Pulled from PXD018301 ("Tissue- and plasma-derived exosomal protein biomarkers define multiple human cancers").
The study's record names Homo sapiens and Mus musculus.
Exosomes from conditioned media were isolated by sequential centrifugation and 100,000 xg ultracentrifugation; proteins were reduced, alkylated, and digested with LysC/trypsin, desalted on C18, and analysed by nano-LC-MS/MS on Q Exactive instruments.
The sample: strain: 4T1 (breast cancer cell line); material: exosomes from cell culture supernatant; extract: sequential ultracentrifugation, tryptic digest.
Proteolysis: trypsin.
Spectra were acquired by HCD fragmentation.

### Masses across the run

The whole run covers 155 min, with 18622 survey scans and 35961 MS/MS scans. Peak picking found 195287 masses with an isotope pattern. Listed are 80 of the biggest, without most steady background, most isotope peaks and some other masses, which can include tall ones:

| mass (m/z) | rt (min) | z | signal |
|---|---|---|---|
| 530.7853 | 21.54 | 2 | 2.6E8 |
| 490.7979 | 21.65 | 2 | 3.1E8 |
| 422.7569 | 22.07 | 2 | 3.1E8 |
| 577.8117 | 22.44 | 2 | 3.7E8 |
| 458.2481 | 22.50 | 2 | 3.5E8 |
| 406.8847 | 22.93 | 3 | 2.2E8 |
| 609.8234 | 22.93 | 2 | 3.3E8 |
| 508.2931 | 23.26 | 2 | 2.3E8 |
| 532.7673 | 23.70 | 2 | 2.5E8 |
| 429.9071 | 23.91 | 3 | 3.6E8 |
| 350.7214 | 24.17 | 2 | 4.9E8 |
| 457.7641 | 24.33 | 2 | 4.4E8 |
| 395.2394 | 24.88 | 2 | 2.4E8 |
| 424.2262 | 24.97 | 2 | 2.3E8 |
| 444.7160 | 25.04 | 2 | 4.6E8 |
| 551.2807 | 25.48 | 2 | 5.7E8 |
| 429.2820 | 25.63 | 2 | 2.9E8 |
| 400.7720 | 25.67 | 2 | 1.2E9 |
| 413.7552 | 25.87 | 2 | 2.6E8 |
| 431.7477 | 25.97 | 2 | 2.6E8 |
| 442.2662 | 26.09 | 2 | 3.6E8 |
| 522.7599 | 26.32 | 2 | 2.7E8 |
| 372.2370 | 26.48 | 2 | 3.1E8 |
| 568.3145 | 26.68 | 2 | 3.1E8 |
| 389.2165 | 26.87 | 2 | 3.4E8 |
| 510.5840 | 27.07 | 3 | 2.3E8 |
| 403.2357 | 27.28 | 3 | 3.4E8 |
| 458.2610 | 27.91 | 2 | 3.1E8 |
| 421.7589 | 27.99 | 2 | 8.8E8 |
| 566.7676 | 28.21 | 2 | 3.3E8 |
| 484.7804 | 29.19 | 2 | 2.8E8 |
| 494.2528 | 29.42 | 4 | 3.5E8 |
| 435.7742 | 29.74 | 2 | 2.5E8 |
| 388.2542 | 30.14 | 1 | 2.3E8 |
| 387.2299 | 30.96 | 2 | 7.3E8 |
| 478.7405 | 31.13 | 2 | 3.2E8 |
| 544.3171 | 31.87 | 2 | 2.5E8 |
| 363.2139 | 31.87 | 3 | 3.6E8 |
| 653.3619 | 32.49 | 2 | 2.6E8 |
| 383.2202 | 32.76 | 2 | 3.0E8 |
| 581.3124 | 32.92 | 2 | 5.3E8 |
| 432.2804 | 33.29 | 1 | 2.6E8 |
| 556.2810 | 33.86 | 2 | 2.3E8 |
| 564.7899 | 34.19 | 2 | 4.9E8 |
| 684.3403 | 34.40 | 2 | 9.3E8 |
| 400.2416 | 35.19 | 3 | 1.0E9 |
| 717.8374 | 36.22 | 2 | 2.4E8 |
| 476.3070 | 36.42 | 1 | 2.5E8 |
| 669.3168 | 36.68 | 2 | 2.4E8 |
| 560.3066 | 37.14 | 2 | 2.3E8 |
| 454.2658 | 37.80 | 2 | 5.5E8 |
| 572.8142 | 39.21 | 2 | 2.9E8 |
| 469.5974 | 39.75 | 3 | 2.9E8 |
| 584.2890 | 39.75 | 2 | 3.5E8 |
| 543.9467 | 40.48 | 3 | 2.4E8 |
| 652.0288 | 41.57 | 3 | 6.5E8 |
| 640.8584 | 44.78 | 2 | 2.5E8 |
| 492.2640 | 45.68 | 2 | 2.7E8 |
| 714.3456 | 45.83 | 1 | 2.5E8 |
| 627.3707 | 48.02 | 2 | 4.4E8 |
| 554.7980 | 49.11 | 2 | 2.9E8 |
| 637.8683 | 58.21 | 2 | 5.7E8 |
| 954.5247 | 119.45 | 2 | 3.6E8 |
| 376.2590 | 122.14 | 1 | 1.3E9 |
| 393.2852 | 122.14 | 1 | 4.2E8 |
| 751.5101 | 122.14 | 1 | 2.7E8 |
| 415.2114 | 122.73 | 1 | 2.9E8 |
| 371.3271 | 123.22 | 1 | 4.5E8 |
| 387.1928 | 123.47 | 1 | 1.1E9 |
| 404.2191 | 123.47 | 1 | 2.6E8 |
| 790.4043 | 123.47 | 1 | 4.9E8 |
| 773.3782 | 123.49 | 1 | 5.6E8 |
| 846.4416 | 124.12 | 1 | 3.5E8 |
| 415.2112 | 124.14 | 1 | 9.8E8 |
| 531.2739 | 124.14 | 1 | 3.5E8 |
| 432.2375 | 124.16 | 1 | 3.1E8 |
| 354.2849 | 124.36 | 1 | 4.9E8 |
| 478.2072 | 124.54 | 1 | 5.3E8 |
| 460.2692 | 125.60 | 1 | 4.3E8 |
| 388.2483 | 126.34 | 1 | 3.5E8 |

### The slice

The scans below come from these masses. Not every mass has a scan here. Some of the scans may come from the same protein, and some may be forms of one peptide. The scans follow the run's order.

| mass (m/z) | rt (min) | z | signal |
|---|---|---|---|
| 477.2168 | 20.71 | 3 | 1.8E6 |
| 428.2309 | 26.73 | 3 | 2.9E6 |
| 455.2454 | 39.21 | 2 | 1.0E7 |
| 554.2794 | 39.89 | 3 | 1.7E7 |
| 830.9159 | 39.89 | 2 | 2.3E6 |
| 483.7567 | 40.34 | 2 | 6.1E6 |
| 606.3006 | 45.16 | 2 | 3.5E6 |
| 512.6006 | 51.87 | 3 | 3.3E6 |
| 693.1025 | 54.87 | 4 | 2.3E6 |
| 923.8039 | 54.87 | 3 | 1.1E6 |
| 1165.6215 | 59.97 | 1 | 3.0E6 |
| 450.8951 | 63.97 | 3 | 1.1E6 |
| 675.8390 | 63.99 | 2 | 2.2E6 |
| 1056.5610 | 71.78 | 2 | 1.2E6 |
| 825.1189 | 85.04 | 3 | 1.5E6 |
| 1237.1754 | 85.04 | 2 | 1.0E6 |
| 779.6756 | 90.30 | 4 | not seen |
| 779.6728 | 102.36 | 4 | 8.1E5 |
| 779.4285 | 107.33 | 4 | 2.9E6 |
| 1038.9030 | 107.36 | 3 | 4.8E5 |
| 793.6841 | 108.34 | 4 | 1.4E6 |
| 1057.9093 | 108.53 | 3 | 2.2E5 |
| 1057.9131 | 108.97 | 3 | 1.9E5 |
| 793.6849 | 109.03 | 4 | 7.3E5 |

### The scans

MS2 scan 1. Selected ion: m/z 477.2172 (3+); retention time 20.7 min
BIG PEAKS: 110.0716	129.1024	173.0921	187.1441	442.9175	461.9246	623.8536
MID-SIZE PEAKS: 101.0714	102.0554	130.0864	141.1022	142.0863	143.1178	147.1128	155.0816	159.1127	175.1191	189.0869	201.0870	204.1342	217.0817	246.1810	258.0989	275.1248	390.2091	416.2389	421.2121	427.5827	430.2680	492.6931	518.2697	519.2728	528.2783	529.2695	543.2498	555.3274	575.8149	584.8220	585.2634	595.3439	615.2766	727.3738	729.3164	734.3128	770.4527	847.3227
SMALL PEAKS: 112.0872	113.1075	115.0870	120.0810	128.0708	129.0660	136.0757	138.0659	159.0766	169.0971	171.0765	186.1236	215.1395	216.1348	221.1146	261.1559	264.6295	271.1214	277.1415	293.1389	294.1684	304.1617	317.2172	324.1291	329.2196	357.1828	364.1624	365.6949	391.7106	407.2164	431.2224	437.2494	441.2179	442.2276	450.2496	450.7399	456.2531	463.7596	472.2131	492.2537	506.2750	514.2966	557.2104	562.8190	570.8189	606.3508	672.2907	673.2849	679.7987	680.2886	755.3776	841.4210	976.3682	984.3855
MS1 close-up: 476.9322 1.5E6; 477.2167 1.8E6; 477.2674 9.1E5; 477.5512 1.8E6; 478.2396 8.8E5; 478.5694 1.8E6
Best match: AEMDREDAEHVK
Est. probability: 98%
Competing matches: n/a
Annotated peaks:
* 110.07 = imm(H)
* 129.10 = y1-H2O
* 173.09 = a2
* 102.06 = imm(E)
* 615.28 = y10++
* 130.09 = y1-NH3
* 147.11 = y1
* 201.09 = b2
* 847.32 = b7
* 246.18 = y2
* 679.80 = y11++
* 112.09 = imm(R-NH3)
* 492.25 = y8++
Another precursor seems to contribute: DREAAEGLGSHER [z=3] - y1 175.12, y2 304.16, y3 441.22, b4 472.21, b5 543.25, b6 672.29, b7 729.32, y7 755.38

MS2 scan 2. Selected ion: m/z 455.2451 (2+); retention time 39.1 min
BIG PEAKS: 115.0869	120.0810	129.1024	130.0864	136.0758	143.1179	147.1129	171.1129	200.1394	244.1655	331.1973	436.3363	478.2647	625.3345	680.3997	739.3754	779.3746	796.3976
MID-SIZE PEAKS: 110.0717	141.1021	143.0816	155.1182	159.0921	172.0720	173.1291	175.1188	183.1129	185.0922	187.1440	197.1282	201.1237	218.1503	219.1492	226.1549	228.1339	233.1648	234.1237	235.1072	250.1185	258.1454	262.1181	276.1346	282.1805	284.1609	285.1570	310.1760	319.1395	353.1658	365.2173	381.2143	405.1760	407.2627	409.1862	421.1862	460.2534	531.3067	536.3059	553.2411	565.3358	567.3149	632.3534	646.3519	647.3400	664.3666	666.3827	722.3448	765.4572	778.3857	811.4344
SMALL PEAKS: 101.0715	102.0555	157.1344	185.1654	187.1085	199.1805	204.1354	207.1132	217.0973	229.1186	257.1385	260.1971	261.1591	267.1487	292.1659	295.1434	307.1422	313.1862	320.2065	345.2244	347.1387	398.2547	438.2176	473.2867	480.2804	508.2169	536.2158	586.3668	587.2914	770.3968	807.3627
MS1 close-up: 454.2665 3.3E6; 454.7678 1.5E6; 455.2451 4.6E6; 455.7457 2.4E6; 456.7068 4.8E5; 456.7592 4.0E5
Best match: LGNFFSPK
Est. probability: 99%
Competing matches: n/a
Annotated peaks:
* 244.17 = y2
* 796.40 = y7
* 120.08 = imm(F)
* 147.11 = y1
* 331.20 = y3
* 171.11 = b2
* 129.10 = y1-H2O
* 143.12 = a2
* 739.38 = y6
* 779.37 = y7-NH3
* 478.26 = y4
* 625.33 = y5
* 130.09 = y1-NH3
* 226.15 = y2-H2O
* 285.16 = b3
* 234.12 = int NF-CO
* 262.12 = int NF
* 319.14 = int GNF
* 460.25 = y4-H2O
* 778.39 = y7-H2O
* 722.34 = y6-NH3
* 172.07 = int GN
* 409.19 = int NFF
* 235.11 = int FS
* 185.09 = int SP
* 295.14 = int FF
* 313.19 = y3-H2O
* 207.11 = int FS-CO
* 267.15 = b3-H2O
* 217.10 = int FS-H2O

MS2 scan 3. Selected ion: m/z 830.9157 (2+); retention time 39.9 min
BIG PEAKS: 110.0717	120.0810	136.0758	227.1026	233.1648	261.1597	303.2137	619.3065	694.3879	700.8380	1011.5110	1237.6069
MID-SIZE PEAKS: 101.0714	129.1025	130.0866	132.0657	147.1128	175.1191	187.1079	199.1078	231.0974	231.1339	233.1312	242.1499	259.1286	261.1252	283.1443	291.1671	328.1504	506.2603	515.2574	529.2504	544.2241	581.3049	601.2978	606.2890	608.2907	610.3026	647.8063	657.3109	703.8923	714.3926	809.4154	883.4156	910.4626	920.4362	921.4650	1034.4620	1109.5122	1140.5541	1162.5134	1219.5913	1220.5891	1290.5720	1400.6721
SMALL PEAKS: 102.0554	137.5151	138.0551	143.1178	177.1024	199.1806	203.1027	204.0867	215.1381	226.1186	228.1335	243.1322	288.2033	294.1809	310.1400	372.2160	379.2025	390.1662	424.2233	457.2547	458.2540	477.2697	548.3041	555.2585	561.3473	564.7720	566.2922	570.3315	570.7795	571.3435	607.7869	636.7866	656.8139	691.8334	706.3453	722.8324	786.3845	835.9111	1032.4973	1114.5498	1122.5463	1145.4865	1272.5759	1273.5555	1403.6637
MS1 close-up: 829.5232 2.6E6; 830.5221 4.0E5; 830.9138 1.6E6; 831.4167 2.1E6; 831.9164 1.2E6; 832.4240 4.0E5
Best match: IFYPETTDIYDRK
Est. probability: 99%
Competing matches: n/a
Annotated peaks:
* 261.16 = b2
* 1237.61 = y10
* 233.16 = a2
* 619.31 = y10++
* 136.08 = imm(Y)
* 120.08 = imm(F)
* 1011.51 = y8
* 227.10 = int PE
* 303.21 = y2
* 694.39 = y5
* 700.84 = y11++
* 199.11 = int PE-CO
* 1140.55 = y9
* 910.46 = y7
* 1400.67 = y11
* 129.10 = y1-H2O
* 809.42 = y6
* 581.30 = y4
* 147.11 = y1
* 328.15 = int PET
* 610.30 = y10-H2O++
* 544.22 = int PETTD
* 1220.59 = y10-NH3
* 261.13 = int YP
* 130.09 = y1-NH3
* 1219.59 = y10-H2O
* 657.31 = int PETTDI
* 506.26 = y8++
* 231.10 = int ET
* 424.22 = b3
* 390.17 = int YPE
* 1122.55 = y9-H2O
* 102.06 = imm(E)
* 310.14 = int PET-H2O
* 691.83 = y11-H2O++
* 570.78 = y9++
* 203.10 = int TT

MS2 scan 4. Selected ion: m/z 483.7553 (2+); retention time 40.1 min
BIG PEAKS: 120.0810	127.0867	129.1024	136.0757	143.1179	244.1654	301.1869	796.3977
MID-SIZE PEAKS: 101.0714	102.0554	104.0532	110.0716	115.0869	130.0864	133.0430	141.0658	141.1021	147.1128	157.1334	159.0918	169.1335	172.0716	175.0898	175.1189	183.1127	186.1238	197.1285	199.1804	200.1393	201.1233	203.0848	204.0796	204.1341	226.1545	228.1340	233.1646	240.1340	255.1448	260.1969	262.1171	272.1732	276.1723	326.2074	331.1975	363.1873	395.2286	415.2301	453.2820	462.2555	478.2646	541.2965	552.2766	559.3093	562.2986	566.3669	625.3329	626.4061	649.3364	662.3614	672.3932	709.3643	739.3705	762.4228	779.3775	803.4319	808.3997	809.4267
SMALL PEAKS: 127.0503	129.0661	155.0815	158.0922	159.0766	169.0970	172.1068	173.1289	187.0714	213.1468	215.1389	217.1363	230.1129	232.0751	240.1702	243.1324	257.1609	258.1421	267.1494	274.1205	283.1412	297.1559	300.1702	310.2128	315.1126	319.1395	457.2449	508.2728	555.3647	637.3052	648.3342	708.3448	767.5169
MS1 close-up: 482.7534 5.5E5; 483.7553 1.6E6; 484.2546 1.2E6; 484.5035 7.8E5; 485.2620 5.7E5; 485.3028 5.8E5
Compared with scan 2, the neutral mass is about 57.02 Da heavier. Recurring here: scan 2's y1, y2, y3, y4, y5, y6 and y7. Moved by the same mass: that scan's b2 to 228.13.
Best match: [Carbamidomethyl]-LGNFFSPK
Est. probability: 85%
Competing matches: none of these (confidence 15%)
Annotated peaks:
* 143.12 = a1
* 129.10 = y1-H2O
* 120.08 = imm(F)
* 244.17 = y2
* 796.40 = y7
* 147.11 = y1
* 331.20 = y3
* 130.09 = y1-NH3
* 739.37 = y6
* 228.13 = b2
* 200.14 = a2
* 226.15 = y2-H2O
* 625.33 = y5
* 478.26 = y4
* 779.38 = y7-NH3
* 319.14 = int GNF

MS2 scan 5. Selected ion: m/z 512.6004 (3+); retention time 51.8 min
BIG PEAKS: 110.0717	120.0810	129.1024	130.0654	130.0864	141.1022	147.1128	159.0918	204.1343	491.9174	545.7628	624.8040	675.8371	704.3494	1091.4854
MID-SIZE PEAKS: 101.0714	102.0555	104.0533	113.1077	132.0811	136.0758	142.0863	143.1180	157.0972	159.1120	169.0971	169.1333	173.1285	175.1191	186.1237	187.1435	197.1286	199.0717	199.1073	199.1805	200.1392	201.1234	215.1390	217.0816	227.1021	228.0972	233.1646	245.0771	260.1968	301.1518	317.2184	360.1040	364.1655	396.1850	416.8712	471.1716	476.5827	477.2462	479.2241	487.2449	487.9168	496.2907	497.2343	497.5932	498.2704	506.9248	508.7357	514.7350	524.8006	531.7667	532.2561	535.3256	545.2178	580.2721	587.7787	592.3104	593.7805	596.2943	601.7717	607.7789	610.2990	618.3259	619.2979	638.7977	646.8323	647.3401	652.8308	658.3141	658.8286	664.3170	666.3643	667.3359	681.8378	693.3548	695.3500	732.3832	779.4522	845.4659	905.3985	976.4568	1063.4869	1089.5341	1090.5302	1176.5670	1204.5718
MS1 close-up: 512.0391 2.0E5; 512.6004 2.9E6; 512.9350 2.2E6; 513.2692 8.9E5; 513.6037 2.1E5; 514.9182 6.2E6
Best match: K[Carbamidomethyl]DEDLFREWLK
Est. probability: 50%
Competing matches: [Carbamidomethyl]-KDEDLFREWLK (confidence 20%); none of these (confidence 30%)
Annotated peaks under the best match:
* 130.09 = y1-NH3
* 129.10 = y1-H2O
* 120.08 = imm(F)
* 147.11 = y1
* 159.09 = imm(W)
* 675.84 = y10++
* 545.76 = b8++
* 545.22 = b4
* 638.80 = b9++
* 496.29 = y7++
* 260.20 = y2
* 360.10 = int DED
* 506.92 = parent-NH3+++
* 102.06 = imm(E)
* 1090.53 = b8
* 301.15 = b2
* 618.33 = y9++
* 667.34 = y10-NH3++
* 658.31 = b5
* 695.35 = b10++
* 619.30 = int FREW

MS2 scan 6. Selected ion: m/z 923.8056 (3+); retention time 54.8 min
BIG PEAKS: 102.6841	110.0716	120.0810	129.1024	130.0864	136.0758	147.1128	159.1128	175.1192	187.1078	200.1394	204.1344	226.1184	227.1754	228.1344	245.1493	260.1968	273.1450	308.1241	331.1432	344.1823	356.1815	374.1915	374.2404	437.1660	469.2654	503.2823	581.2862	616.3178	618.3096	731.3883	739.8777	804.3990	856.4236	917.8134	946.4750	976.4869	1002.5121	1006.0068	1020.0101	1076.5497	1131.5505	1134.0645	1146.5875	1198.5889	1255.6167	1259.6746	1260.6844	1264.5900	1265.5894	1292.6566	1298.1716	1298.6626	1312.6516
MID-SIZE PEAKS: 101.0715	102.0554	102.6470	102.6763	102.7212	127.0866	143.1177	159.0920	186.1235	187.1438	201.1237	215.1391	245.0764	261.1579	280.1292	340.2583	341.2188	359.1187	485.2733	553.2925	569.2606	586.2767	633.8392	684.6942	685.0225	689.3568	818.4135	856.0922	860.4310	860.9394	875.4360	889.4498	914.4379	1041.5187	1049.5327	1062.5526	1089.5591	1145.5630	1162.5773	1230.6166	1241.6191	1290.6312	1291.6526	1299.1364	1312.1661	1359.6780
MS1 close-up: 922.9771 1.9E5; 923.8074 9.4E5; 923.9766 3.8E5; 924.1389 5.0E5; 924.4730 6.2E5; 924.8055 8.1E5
Best match: SVPQYRPRPANPDEIGNFIDENLK
Est. probability: 99%
Competing matches: n/a
Annotated peaks:
* 147.11 = y1
* 1134.06 = b20++
* 739.88 = b13++
* 129.10 = y1-H2O
* 159.11 = a2
* 120.08 = imm(F)
* 1255.62 = b22++
* 130.09 = y1-NH3
* 260.20 = y2
* 503.28 = y4
* 1020.01 = b18++
* 946.48 = b17++
* 200.14 = int NL-CO
* 1198.59 = b21++
* 136.08 = imm(Y)
* 228.13 = int NL
* 374.24 = y3
* 1076.55 = b19++
* 804.40 = b14++
* 187.11 = b2
* 618.31 = y5
* 731.39 = b6
* 226.12 = int PQ
* 860.94 = b15++
* 889.45 = b16++
* 102.06 = imm(E)
* 633.84 = b11++
* 101.07 = imm(Q)
* 1049.53 = y9
* 1291.65 = y11
* 1089.56 = y19-NH3++
* 485.27 = y4-H2O
* 359.12 = int DEN
* 245.08 = int DE
* 261.16 = int FI

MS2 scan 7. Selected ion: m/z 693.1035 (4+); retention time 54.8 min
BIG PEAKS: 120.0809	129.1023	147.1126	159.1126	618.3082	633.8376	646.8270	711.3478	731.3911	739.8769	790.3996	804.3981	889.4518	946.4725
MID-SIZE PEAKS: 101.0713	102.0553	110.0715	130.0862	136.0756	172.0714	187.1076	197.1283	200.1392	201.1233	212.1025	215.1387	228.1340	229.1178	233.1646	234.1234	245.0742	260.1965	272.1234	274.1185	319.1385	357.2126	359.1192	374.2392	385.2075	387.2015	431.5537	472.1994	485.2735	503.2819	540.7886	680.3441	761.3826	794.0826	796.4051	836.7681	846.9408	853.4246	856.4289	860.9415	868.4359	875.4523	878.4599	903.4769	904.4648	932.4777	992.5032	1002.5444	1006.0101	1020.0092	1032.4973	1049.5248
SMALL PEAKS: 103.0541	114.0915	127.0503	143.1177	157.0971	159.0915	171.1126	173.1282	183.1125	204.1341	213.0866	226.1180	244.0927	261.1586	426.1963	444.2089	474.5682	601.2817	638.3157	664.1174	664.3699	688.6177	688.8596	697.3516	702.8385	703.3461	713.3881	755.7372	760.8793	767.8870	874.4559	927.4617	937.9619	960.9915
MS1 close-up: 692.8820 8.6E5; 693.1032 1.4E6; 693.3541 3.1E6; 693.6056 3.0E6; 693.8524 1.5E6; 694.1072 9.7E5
Same neutral mass as scan 6, in a different charge state and at about the same time. Recurring here: scan 6's b17++, b18++, y1, y2, y3, y4, y5 and y9.
Best match: SVPQYRPRPANPDEIGNFIDENLK
Est. probability: 99%
Competing matches: n/a
Annotated peaks:
* 804.40 = b14++
* 120.08 = imm(F)
* 618.31 = y5
* 159.11 = a2
* 739.88 = b13++
* 946.47 = b17++
* 147.11 = y1
* 889.45 = b16++
* 129.10 = y1-H2O
* 633.84 = b11++
* 187.11 = b2
* 503.28 = y4
* 878.46 = y7
* 1049.52 = y9
* 359.12 = int DEN
* 228.13 = int NL
* 130.09 = y1-NH3
* 260.20 = y2
* 374.24 = y3
* 860.94 = b15++
* 229.12 = int ID
* 1032.50 = y9-NH3
* 102.06 = imm(E)
* 172.07 = int GN
* 233.16 = int FI-CO
* 136.08 = imm(Y)
* 357.21 = y3-NH3
* 1020.01 = b18++
* 201.12 = int ID-CO
* 992.50 = y8
* 101.07 = imm(Q)
* 472.20 = int IDEN
* 200.14 = int NL-CO
* 485.27 = y4-H2O
* 197.13 = int VP
* 245.07 = int DE
* 319.14 = int GNF
* 680.34 = b18+++
* 212.10 = int NP
* 226.12 = int PQ
* 261.16 = int FI
* 171.11 = int IG
* 244.09 = int EN
* 601.28 = y5-NH3
* 213.09 = int PD
* 937.96 = b17-NH3++
* 143.12 = int IG-CO
* 713.39 = y6-H2O

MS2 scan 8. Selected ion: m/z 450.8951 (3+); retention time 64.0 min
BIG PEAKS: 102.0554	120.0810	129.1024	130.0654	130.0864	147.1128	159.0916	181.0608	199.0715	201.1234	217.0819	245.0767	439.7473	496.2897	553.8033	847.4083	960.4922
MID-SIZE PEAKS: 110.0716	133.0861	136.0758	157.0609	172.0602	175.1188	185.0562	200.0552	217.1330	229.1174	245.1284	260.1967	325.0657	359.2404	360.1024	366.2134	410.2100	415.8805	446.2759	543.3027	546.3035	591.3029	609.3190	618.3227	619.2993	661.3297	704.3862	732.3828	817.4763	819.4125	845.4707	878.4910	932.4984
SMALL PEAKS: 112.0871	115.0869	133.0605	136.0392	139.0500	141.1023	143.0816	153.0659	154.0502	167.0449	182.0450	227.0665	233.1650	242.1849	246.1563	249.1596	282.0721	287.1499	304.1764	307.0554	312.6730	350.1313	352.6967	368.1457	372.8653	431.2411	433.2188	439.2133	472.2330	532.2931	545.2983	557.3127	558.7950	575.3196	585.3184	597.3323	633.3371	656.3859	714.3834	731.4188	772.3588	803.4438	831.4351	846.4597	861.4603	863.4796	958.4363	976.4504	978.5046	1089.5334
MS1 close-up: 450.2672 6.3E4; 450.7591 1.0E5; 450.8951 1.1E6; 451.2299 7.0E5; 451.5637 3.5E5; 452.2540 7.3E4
Best match: DEDLFREWLK
Est. probability: 99%
Competing matches: n/a
Annotated peaks:
* 217.08 = a2
* 147.11 = y1
* 553.80 = y8++
* 130.09 = y1-NH3
* 129.10 = y1-H2O
* 439.75 = y6++
* 496.29 = y7++
* 120.08 = imm(F)
* 201.12 = int DL-CO
* 245.08 = b2
* 159.09 = imm(W)
* 102.06 = imm(E)
* 260.20 = y2
* 366.21 = y5++
* 619.30 = int FREW
* 878.49 = y6
* 609.32 = y9-H2O++
* 446.28 = y3
* 229.12 = int DL
* 360.10 = b3
* 618.32 = y9++
* 546.30 = int LFRE
* 575.32 = y4
* 731.42 = y5
* 557.31 = y4-H2O
* 227.07 = b2-H2O
* 472.23 = int REW
* 433.22 = int FRE
* 242.18 = y2-H2O
* 585.32 = int REWL
* 861.46 = y6-NH3
* 304.18 = int FR
* 112.09 = imm(R-NH3)

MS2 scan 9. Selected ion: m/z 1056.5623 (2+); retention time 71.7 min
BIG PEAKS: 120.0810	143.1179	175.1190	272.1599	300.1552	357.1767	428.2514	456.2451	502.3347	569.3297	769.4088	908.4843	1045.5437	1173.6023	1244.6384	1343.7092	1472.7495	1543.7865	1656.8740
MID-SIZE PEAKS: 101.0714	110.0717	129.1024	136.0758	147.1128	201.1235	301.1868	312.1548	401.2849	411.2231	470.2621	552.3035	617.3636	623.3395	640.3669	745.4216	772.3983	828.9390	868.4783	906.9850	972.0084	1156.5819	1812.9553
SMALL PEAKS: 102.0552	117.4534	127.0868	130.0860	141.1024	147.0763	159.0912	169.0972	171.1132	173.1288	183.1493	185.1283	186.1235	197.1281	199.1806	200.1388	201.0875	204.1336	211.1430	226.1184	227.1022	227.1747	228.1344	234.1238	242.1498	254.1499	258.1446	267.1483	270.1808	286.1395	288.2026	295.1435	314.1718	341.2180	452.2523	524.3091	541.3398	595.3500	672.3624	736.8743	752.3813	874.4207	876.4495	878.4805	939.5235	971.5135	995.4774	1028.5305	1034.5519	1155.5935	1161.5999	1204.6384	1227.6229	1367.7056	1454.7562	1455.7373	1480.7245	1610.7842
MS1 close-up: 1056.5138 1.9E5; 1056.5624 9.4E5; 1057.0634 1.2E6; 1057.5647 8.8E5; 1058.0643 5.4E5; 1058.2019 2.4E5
Best match: [Carbamidomethyl]-LEGVLAEVAQHYQDTLIR
Est. probability: 75%
Competing matches: none of these (confidence 25%)
Annotated peaks:
* 357.18 = b3
* 456.25 = b4
* 143.12 = a1
* 1244.64 = y10
* 300.16 = b2
* 502.33 = y4
* 1045.54 = y8
* 428.25 = a4
* 1543.79 = y13
* 569.33 = b5
* 1343.71 = y11
* 272.16 = a2
* 908.48 = y7
* 1472.75 = y12
* 769.41 = b7
* 175.12 = y1
* 1173.60 = y9
* 1656.87 = y14
* 640.37 = b6
* 136.08 = imm(Y)
* 906.99 = y16++
* 745.42 = y6
* 110.07 = imm(H)
* 828.94 = y14++
* 1812.96 = y16
* 617.36 = y5
* 868.48 = b8
* 972.01 = y17++ M+1
* 772.40 = y13++
* 1156.58 = y9-NH3
* 401.28 = y3
* 101.07 = imm(Q)
* 288.20 = y2
* 286.14 = int EGV
* 971.51 = y17++
* 1610.78 = b14
* 1204.64 = b11
* 939.52 = b9
* 736.87 = y12++
* 270.18 = int GVL
* 341.22 = int GVLA
* 1155.59 = y9-H2O
* 227.17 = int LI
* 1227.62 = y10-NH3
* 1367.71 = b12
* 672.36 = y11++
* 314.17 = int LAE
* 201.09 = int AE
* 102.06 = imm(E)
* 171.11 = b1
* 185.13 = int LA
* 878.48 = y15++
* 199.18 = int LI-CO

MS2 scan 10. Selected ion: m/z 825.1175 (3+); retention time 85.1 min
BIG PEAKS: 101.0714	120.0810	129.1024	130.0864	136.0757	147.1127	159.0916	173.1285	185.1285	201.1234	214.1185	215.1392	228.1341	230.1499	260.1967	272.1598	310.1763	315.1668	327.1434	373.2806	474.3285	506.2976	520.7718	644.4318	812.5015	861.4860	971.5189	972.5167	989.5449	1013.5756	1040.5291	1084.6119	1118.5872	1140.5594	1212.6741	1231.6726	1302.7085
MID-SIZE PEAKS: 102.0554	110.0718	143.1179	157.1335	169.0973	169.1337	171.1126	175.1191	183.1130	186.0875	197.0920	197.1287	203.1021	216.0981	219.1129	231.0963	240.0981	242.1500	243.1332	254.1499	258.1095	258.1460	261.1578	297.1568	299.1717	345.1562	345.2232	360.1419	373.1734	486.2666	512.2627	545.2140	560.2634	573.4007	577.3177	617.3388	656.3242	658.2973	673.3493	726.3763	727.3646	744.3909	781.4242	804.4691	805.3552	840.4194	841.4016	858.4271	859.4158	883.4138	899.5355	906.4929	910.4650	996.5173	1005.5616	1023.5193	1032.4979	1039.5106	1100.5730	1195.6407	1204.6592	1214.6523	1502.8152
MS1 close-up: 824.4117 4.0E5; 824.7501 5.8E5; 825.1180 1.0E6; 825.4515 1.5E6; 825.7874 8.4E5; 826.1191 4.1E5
Best match: VNTSSALANISLALEQGC[Carbamidomethyl]AVTLLK
Est. probability: 99%
Competing matches: n/a
Annotated peaks:
* 861.49 = y8
* 147.11 = y1
* 474.33 = y4
* 1118.59 = y10
* 214.12 = b2
* 989.54 = y9
* 260.20 = y2
* 130.09 = y1-NH3
* 972.52 = y9-NH3
* 129.10 = y1-H2O
* 1231.67 = y11
* 101.07 = imm(Q)
* 1040.53 = b11-H2O
* 1302.71 = y12
* 644.43 = y6
* 971.52 = b10
* 272.16 = int SAL
* 315.17 = b3
* 373.28 = y3
* 297.16 = b3-H2O
* 804.47 = y7
* 858.43 = b9
* 102.06 = imm(E)
* 573.40 = y5
* 486.27 = y9-H2O++
* 299.17 = int LAN
* 744.39 = b8
* 841.40 = b9-NH3
* 254.15 = int SAL-H2O
* 727.36 = b8-NH3
* 726.38 = b8-H2O
* 673.35 = b7
* 656.32 = b7-NH3
* 197.09 = b2-NH3
* 1100.57 = y10-H2O
* 560.26 = b6
* 1214.65 = y11-NH3
* 840.42 = b9-H2O
* 1502.82 = y14

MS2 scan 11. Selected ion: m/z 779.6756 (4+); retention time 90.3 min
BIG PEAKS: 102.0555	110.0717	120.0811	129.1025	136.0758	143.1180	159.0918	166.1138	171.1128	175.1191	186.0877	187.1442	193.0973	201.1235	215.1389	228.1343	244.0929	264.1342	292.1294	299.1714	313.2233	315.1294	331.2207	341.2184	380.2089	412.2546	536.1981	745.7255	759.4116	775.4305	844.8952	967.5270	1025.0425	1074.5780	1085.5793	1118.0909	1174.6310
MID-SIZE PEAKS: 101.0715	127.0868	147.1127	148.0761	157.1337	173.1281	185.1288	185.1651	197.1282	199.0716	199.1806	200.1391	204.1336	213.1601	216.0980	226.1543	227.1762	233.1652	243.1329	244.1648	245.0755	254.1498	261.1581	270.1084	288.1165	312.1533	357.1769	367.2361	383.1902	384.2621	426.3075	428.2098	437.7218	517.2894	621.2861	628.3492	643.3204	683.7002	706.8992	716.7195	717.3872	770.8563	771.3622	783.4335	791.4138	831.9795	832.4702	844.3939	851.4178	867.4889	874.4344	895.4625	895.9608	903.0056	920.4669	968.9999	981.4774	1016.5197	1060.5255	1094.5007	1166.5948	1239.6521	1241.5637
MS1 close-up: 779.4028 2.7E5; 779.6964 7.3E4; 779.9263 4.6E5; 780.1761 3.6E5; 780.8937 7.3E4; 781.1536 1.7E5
Best match: IGGILANELSVDEAALHAAVIAIN[Deamidated]EAIDRR
Est. probability: 98%
Competing matches: n/a
Annotated peaks:
* 228.13 = b3
* 313.22 = a4
* 1118.09 = y21++
* 341.22 = b4
* 380.21 = y6++
* 1025.04 = y19++
* 143.12 = a2
* 1174.63 = y22++
* 331.22 = y2
* 315.13 = int ANE
* 110.07 = imm(H)
* 175.12 = y1
* 759.41 = y6
* 967.53 = y18++
* 166.11 = y2++
* 775.43 = y14++
* 171.11 = b2
* 1074.58 = y20++
* 412.25 = int ILAN
* 299.17 = int LAN
* 102.06 = imm(E)
* 745.73 = y21+++
* 903.01 = y17++
* 357.18 = int NEL
* 867.49 = y16++
* 200.14 = a3
* 437.72 = y7++
* 706.90 = y13++
* 716.72 = y20+++
* 783.43 = y22+++
* 683.70 = y19+++
* 874.43 = y7
* 517.29 = y14+++
* 1016.52 = y19-NH3++

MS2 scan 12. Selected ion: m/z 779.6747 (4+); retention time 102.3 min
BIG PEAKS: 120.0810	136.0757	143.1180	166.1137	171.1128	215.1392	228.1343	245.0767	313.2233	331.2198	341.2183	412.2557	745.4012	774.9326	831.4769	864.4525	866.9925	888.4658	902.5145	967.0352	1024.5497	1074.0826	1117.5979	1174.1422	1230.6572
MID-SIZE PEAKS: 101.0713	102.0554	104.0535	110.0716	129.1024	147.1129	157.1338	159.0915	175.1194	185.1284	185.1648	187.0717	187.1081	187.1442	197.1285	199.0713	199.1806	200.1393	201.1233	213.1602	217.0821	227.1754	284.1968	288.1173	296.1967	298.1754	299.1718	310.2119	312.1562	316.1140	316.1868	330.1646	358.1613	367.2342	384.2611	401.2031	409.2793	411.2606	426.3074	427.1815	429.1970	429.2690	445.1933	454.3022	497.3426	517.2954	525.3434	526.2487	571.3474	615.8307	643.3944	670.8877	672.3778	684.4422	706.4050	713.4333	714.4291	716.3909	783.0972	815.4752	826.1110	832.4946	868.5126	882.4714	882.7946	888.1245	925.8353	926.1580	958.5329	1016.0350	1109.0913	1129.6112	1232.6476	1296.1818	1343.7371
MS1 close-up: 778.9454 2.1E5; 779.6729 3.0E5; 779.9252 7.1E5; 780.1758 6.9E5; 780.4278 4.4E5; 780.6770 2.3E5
Same precursor as scan 11, but 12 min later. A modification may sit on another residue here, which would move the fragments between the two sites. Shared peaks include that scan's b2, b3, b4, y1, y2 and y2++.
Best match: IGGILAN[Deamidated]ELSVDEAALHAAVIAINEAIDRR
Est. probability: 95%
Competing matches: n/a
Annotated peaks:
* 228.13 = b3
* 313.22 = a4
* 1024.55 = y19++
* 1117.60 = y21++
* 341.22 = b4
* 245.08 = int N[Deamidated]E
* 1074.08 = y20++
* 774.93 = y14++
* 143.12 = a2
* 967.04 = y18++
* 888.47 = b18++
* 412.26 = int IAIN
* 902.51 = y17++
* 866.99 = y16++
* 331.22 = y2
* 1174.14 = y22++
* 171.11 = b2
* 864.45 = y24+++
* 166.11 = y2++
* 745.40 = y21+++
* 831.48 = y15++
* 217.08 = int N[Deamidated]E-CO
* 783.10 = y22+++
* 706.41 = y13++
* 299.17 = int AIN
* 200.14 = a3
* 316.11 = int AN[Deamidated]E
* 175.12 = y1
* 426.31 = a5
* 358.16 = int N[Deamidated]EL
* 429.20 = int LAN[Deamidated]E
* 888.12 = y25+++
* 199.18 = int IL-CO
* 157.13 = int LA-CO
* 185.13 = int LA
* 102.06 = imm(E)
* 227.18 = int IL
* 1296.18 = y24++
* 284.20 = int GIL
* 110.07 = imm(H)
* 716.39 = y20+++
* 201.12 = int LS
* 445.19 = int N[Deamidated]ELS
* 454.30 = b5
* 185.16 = int VI-CO
* 187.07 = int AN[Deamidated]
* 497.34 = a6
* 213.16 = int VI
* 670.89 = y12++
* 826.11 = y23+++
* 312.16 = int ELS-H2O
* 1109.09 = y21-NH3++
* 525.34 = b6
* 187.11 = int SV
* 330.16 = int ELS
* 925.84 = y26+++
* 1016.04 = y19-NH3++

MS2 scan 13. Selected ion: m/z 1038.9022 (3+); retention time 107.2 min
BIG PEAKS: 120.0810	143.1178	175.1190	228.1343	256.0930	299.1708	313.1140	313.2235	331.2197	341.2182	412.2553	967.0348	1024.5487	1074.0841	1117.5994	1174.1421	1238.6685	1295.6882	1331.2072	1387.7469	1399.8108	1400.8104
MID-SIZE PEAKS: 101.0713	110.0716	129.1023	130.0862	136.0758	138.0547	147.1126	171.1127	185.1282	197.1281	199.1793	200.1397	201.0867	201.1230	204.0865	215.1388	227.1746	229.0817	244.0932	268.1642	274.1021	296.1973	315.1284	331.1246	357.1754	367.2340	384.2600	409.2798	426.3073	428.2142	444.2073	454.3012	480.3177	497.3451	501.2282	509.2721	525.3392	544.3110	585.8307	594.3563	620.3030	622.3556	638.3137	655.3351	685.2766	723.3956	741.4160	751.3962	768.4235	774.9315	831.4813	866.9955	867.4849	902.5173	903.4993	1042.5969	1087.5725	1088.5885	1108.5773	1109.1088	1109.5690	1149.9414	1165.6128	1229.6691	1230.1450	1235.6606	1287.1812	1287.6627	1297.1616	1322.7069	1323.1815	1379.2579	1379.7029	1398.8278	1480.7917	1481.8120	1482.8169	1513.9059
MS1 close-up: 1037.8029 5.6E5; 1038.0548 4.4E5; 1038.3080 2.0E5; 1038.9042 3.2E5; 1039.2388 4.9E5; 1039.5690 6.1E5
Compared with scan 12, the neutral mass is about 0.98 Da lighter. Shared peaks include that scan's y15++, y16++, y17++, y18++, y19++, y20++, y21++ and y22++. Moved by the same mass, divided by the ion's charge: that scan's y24++ to 1295.69.
Best match: IGGILANELSVDEAALHAAVIAINEAIDRR
Est. probability: 99%
Competing matches: n/a
Annotated peaks:
* 1117.60 = y21++
* 1295.69 = y24++
* 1331.21 = y25++
* 1174.14 = y22++
* 313.22 = a4
* 228.13 = b3
* 341.22 = b4
* 1024.55 = y19++
* 331.22 = y2
* 967.03 = y18++
* 1074.08 = y20++
* 412.26 = int ILAN
* 1238.67 = y23++
* 1387.75 = y26++
* 143.12 = a2
* 299.17 = int LAN
* 175.12 = y1
* 426.31 = a5
* 1230.15 = y23-NH3++
* 902.52 = y17++
* 1287.18 = y24-NH3++
* 171.11 = b2
* 200.14 = a3
* 751.40 = b8-NH3
* 1229.67 = y23-H2O++
* 497.35 = a6
* 867.00 = y16++
* 525.34 = b6
* 774.93 = y14++
* 768.42 = b8
* 428.21 = int LANE
* 831.48 = y15++
* 244.09 = int NE
* 227.17 = int IL
* 199.18 = int IL-CO
* 201.09 = int EA
* 357.18 = int NEL
* 454.30 = b5
* 315.13 = int ANE
* 622.36 = b7-NH3
* 1165.61 = b12-NH3
* 444.21 = int NELS
* 585.83 = y10++
* 110.07 = imm(H)
* 185.13 = int LA
* 201.12 = int LS

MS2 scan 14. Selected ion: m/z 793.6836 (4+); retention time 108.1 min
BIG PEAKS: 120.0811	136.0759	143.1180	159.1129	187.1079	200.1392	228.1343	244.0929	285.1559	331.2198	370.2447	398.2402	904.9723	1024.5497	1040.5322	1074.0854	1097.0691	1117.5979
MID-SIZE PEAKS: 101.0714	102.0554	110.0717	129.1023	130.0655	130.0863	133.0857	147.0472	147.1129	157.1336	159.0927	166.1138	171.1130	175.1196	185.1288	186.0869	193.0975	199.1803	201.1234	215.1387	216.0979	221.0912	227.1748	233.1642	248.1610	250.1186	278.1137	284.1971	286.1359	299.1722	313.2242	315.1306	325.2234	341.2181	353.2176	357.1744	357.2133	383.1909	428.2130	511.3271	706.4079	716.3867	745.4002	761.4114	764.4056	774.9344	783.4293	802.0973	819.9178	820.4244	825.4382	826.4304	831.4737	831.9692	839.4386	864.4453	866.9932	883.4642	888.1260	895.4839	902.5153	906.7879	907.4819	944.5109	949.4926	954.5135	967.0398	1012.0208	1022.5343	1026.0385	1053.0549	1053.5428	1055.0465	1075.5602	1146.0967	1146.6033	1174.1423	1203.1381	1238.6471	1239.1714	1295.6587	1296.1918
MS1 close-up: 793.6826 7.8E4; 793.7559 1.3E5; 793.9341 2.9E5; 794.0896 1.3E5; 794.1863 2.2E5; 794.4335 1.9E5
Compared with scan 13, this peptide measures about 57.02 Da heavier. The peaks in common include scan 13's y16++, y17++, y18++, y19++, y20++, y21++, y22++ and y23++. Moved by the same mass: scan 13's b2 to 228.13, b3 to 285.16, b4 to 398.24, b5 to 511.33, b8 to 825.44.
Best match: [Carbamidomethyl]-IGGILANELSVDEAALHAAVIAINEAIDRR
Est. probability: 75%
Competing matches: none of these (confidence 25%)
Annotated peaks:
* 143.12 = a1
* 228.13 = b2
* 1117.60 = y21++
* 285.16 = b3
* 159.11 = int SV-CO
* 1024.55 = y19++
* 187.11 = int SV
* 398.24 = b4
* 1074.09 = y20++
* 370.24 = a4
* 331.22 = y2
* 244.09 = int NE
* 200.14 = a2
* 902.52 = y17++
* 315.13 = int ANE
* 341.22 = int GGIL
* 166.11 = y2++
* 866.99 = y16++
* 774.93 = y14++
* 1174.14 = y22++
* 967.04 = y18++
* 428.21 = int LANE
* 511.33 = b5
* 706.41 = y13++
* 175.12 = y1
* 171.11 = b1
* 831.97 = y15++ M+1
* 299.17 = int LAN
* 186.09 = int AN
* 745.40 = y21+++
* 110.07 = imm(H)
* 831.47 = y15++
* 185.13 = int LA
* 216.10 = int NE-CO
* 907.48 = b18-H2O++
* 102.06 = imm(E)
* 201.12 = int LS
* 227.17 = int IL
* 825.44 = b8
* 199.18 = int IL-CO
* 157.13 = int LA-CO
* 284.20 = int GIL
* 357.17 = int NEL
* 1238.65 = y23++
* 716.39 = y20+++

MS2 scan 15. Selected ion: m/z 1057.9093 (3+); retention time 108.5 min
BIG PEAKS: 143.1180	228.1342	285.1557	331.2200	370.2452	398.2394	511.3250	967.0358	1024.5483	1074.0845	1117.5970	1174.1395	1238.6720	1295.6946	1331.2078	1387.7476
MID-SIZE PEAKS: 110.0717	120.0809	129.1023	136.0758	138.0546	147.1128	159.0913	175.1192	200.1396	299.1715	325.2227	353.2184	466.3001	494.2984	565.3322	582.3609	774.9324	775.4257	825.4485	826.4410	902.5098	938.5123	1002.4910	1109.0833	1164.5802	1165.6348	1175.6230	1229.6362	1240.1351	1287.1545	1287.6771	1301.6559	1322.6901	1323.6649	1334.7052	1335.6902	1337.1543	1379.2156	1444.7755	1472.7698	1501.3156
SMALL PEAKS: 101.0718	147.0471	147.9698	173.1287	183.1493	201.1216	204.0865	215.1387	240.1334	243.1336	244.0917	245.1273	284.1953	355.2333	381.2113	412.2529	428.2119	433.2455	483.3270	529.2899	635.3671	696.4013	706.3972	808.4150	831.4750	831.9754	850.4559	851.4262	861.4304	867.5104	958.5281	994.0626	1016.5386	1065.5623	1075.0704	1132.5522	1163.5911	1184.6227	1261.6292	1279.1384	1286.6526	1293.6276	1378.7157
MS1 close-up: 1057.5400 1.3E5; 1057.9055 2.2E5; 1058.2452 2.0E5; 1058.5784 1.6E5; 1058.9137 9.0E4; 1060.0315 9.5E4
Compared with scan 13, the neutral mass is about 57.02 Da heavier. Shared peaks include that scan's y19++, y20++, y21++, y22++, y23++, y24++, y25++ and y26++. Shifted by that mass: scan 13's b2 to 228.13, b3 to 285.16, b4 to 398.24, b5 to 511.33, b6 to 582.36.
Best match: [Carbamidomethyl]-IGGILANELSVDEAALHAAVIAINEAIDRR
Est. probability: 70%
Competing matches: none of these (confidence 30%)
Annotated peaks:
* 285.16 = b3
* 398.24 = b4
* 143.12 = a1
* 1117.60 = y21++
* 1331.21 = y25++
* 370.25 = a4
* 1387.75 = y26++
* 1295.69 = y24++
* 228.13 = b2
* 1174.14 = y22++
* 511.33 = b5
* 331.22 = y2
* 967.04 = y18++
* 1024.55 = y19++
* 1238.67 = y23++
* 1074.08 = y20++
* 175.12 = y1
* 825.45 = b8
* 1501.32 = y29++
* 902.51 = y17++
* 582.36 = b6
* 1322.69 = y25-NH3++
* 1287.15 = y24-NH3++
* 110.07 = imm(H)
* 1379.22 = y26-NH3++
* 1165.63 = y22-NH3++
* 200.14 = a2
* 774.93 = y14++
* 299.17 = int LAN
* 1109.08 = y21-NH3++
* 483.33 = a5
* 201.12 = int LS
* 215.14 = int EL-CO
* 529.29 = y9++
* 635.37 = y11++
* 831.98 = y15++ M+1
* 696.40 = b7
* 412.25 = int ILAN
* 706.40 = y13++
* 831.48 = y15++
* 958.53 = y18-NH3++
* 243.13 = int EL
* 428.21 = int LANE
* 244.09 = int NE
* 355.23 = int GILA
* 173.13 = int LS-CO
* 1065.56 = y20-NH3++
* 284.20 = int GIL
* 808.42 = b8-NH3

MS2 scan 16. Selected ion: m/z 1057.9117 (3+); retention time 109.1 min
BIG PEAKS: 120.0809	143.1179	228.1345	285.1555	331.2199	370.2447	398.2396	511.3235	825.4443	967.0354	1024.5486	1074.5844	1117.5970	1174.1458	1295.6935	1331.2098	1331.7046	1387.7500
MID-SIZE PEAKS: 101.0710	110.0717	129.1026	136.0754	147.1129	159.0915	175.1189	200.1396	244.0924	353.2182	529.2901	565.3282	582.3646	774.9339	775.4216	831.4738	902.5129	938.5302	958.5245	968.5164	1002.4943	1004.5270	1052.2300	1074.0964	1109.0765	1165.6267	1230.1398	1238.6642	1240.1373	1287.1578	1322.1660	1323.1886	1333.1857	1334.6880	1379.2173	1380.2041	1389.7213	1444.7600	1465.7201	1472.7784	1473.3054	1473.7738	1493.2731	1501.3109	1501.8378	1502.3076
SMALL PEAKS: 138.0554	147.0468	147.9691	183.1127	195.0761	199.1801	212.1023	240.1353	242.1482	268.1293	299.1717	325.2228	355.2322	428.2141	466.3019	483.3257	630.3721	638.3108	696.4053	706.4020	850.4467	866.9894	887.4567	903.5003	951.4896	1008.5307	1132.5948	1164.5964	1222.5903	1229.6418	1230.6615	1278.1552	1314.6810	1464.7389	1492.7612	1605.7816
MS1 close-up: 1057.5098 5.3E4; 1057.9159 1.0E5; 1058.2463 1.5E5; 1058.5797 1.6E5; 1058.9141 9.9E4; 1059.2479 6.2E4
Relative to scan 13, the neutral mass is about 57.03 Da heavier. The peaks in common include that scan's y19++, y20++, y21++, y22++, y23++, y24++, y25++ and y26++. Shifted by that mass: that scan's b2 to 228.13, b3 to 285.16, b4 to 398.24, b5 to 511.32, b6 to 582.36.
Best match: [Carbamidomethyl]-IGGILANELSVDEAALHAAVIAINEAIDRR
Est. probability: 90%
Competing matches: n/a
Annotated peaks:
* 398.24 = b4
* 285.16 = b3
* 1331.70 = y25++ M+1
* 143.12 = a1
* 370.24 = a4
* 1295.69 = y24++
* 1331.21 = y25++
* 1117.60 = y21++
* 228.13 = b2
* 1387.75 = y26++
* 511.32 = b5
* 1174.15 = y22++
* 331.22 = y2
* 1024.55 = y19++
* 967.04 = y18++
* 825.44 = b8
* 175.12 = y1
* 1238.66 = y23++
* 582.36 = b6
* 1074.10 = y20++
* 110.07 = imm(H)
* 1501.31 = y29++
* 1287.16 = y24-NH3++
* 902.51 = y17++
* 200.14 = a2
* 1472.78 = y28++
* 774.93 = y14++
* 1109.08 = y21-NH3++
* 1165.63 = y22-NH3++
* 529.29 = y9++
* 1379.22 = y26-NH3++
* 1230.14 = y23-NH3++
* 938.53 = b9
* 831.47 = y15++
* 968.52 = y8-H2O
* 958.52 = y18-NH3++
* 1052.23 = parent-NH3+++
* 244.09 = int NE
* 866.99 = y16++
* 1229.64 = y23-H2O++
* 299.17 = int LAN
* 696.41 = b7
* 483.33 = a5
* 706.40 = y13++
* 428.21 = int LANE
* 1492.76 = b15-H2O
* 1008.53 = b10-NH3
* 355.23 = int GILA
* 242.15 = int AAV
* 630.37 = y5

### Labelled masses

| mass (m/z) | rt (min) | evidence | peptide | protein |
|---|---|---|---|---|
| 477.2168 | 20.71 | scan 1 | AEMDREDAEHVK | Cdh1 |
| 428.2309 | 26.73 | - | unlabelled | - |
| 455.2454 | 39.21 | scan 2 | LGNFFSPK | Iqgap1 |
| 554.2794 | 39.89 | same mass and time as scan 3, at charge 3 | IFYPETTDIYDRK | Iqgap1 |
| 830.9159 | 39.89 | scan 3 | IFYPETTDIYDRK | Iqgap1 |
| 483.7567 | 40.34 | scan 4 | [Carbamidomethyl]-LGNFFSPK | Iqgap1 |
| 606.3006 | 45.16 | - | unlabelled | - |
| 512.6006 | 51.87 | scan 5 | K[Carbamidomethyl]DEDLFREWLK (uncertain) | Banf1, if the peptide is right |
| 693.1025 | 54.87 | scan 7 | SVPQYRPRPANPDEIGNFIDENLK | Cdh1 |
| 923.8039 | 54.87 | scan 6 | SVPQYRPRPANPDEIGNFIDENLK | Cdh1 |
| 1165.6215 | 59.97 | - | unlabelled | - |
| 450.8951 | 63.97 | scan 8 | DEDLFREWLK | Banf1 |
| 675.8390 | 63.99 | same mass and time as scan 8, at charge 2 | DEDLFREWLK | Banf1 |
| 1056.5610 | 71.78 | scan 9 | [Carbamidomethyl]-LEGVLAEVAQHYQDTLIR (uncertain) | Iqgap1, if the peptide is right |
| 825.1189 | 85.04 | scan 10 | VNTSSALANISLALEQGC[Carbamidomethyl]AVTLLK | Iqgap1 |
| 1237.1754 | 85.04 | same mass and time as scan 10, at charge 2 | VNTSSALANISLALEQGC[Carbamidomethyl]AVTLLK | Iqgap1 |
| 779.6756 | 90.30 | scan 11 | IGGILANELSVDEAALHAAVIAIN[Deamidated]EAIDRR | Iqgap1 |
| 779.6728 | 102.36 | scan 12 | IGGILAN[Deamidated]ELSVDEAALHAAVIAINEAIDRR | Iqgap1 |
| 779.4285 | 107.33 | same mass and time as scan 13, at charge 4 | IGGILANELSVDEAALHAAVIAINEAIDRR | Iqgap1 |
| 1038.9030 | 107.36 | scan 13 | IGGILANELSVDEAALHAAVIAINEAIDRR | Iqgap1 |
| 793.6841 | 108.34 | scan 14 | [Carbamidomethyl]-IGGILANELSVDEAALHAAVIAINEAIDRR (uncertain) | Iqgap1, if the peptide is right |
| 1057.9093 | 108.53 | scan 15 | [Carbamidomethyl]-IGGILANELSVDEAALHAAVIAINEAIDRR (uncertain) | Iqgap1, if the peptide is right |
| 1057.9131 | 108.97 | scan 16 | [Carbamidomethyl]-IGGILANELSVDEAALHAAVIAINEAIDRR | Iqgap1 |
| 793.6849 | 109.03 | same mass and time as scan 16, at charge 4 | [Carbamidomethyl]-IGGILANELSVDEAALHAAVIAINEAIDRR | Iqgap1 |

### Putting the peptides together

- Scans 1, 6 and 7: 2 peptides of Cadherin-1 (Cdh1, P09803). These scans cover residues 548-559 and 795-818 of its 884 residues.
- Scans 2, 3, 4, 10, 11, 12, 13 and 16: 4 peptides of Ras GTPase-activating-like protein IQGAP1 (Iqgap1, Q9JKF1). These scans cover residues 81-88, 131-143, 202-231 and 303-326 of its 1657 residues. Scans 9, 14 and 15 may belong here too.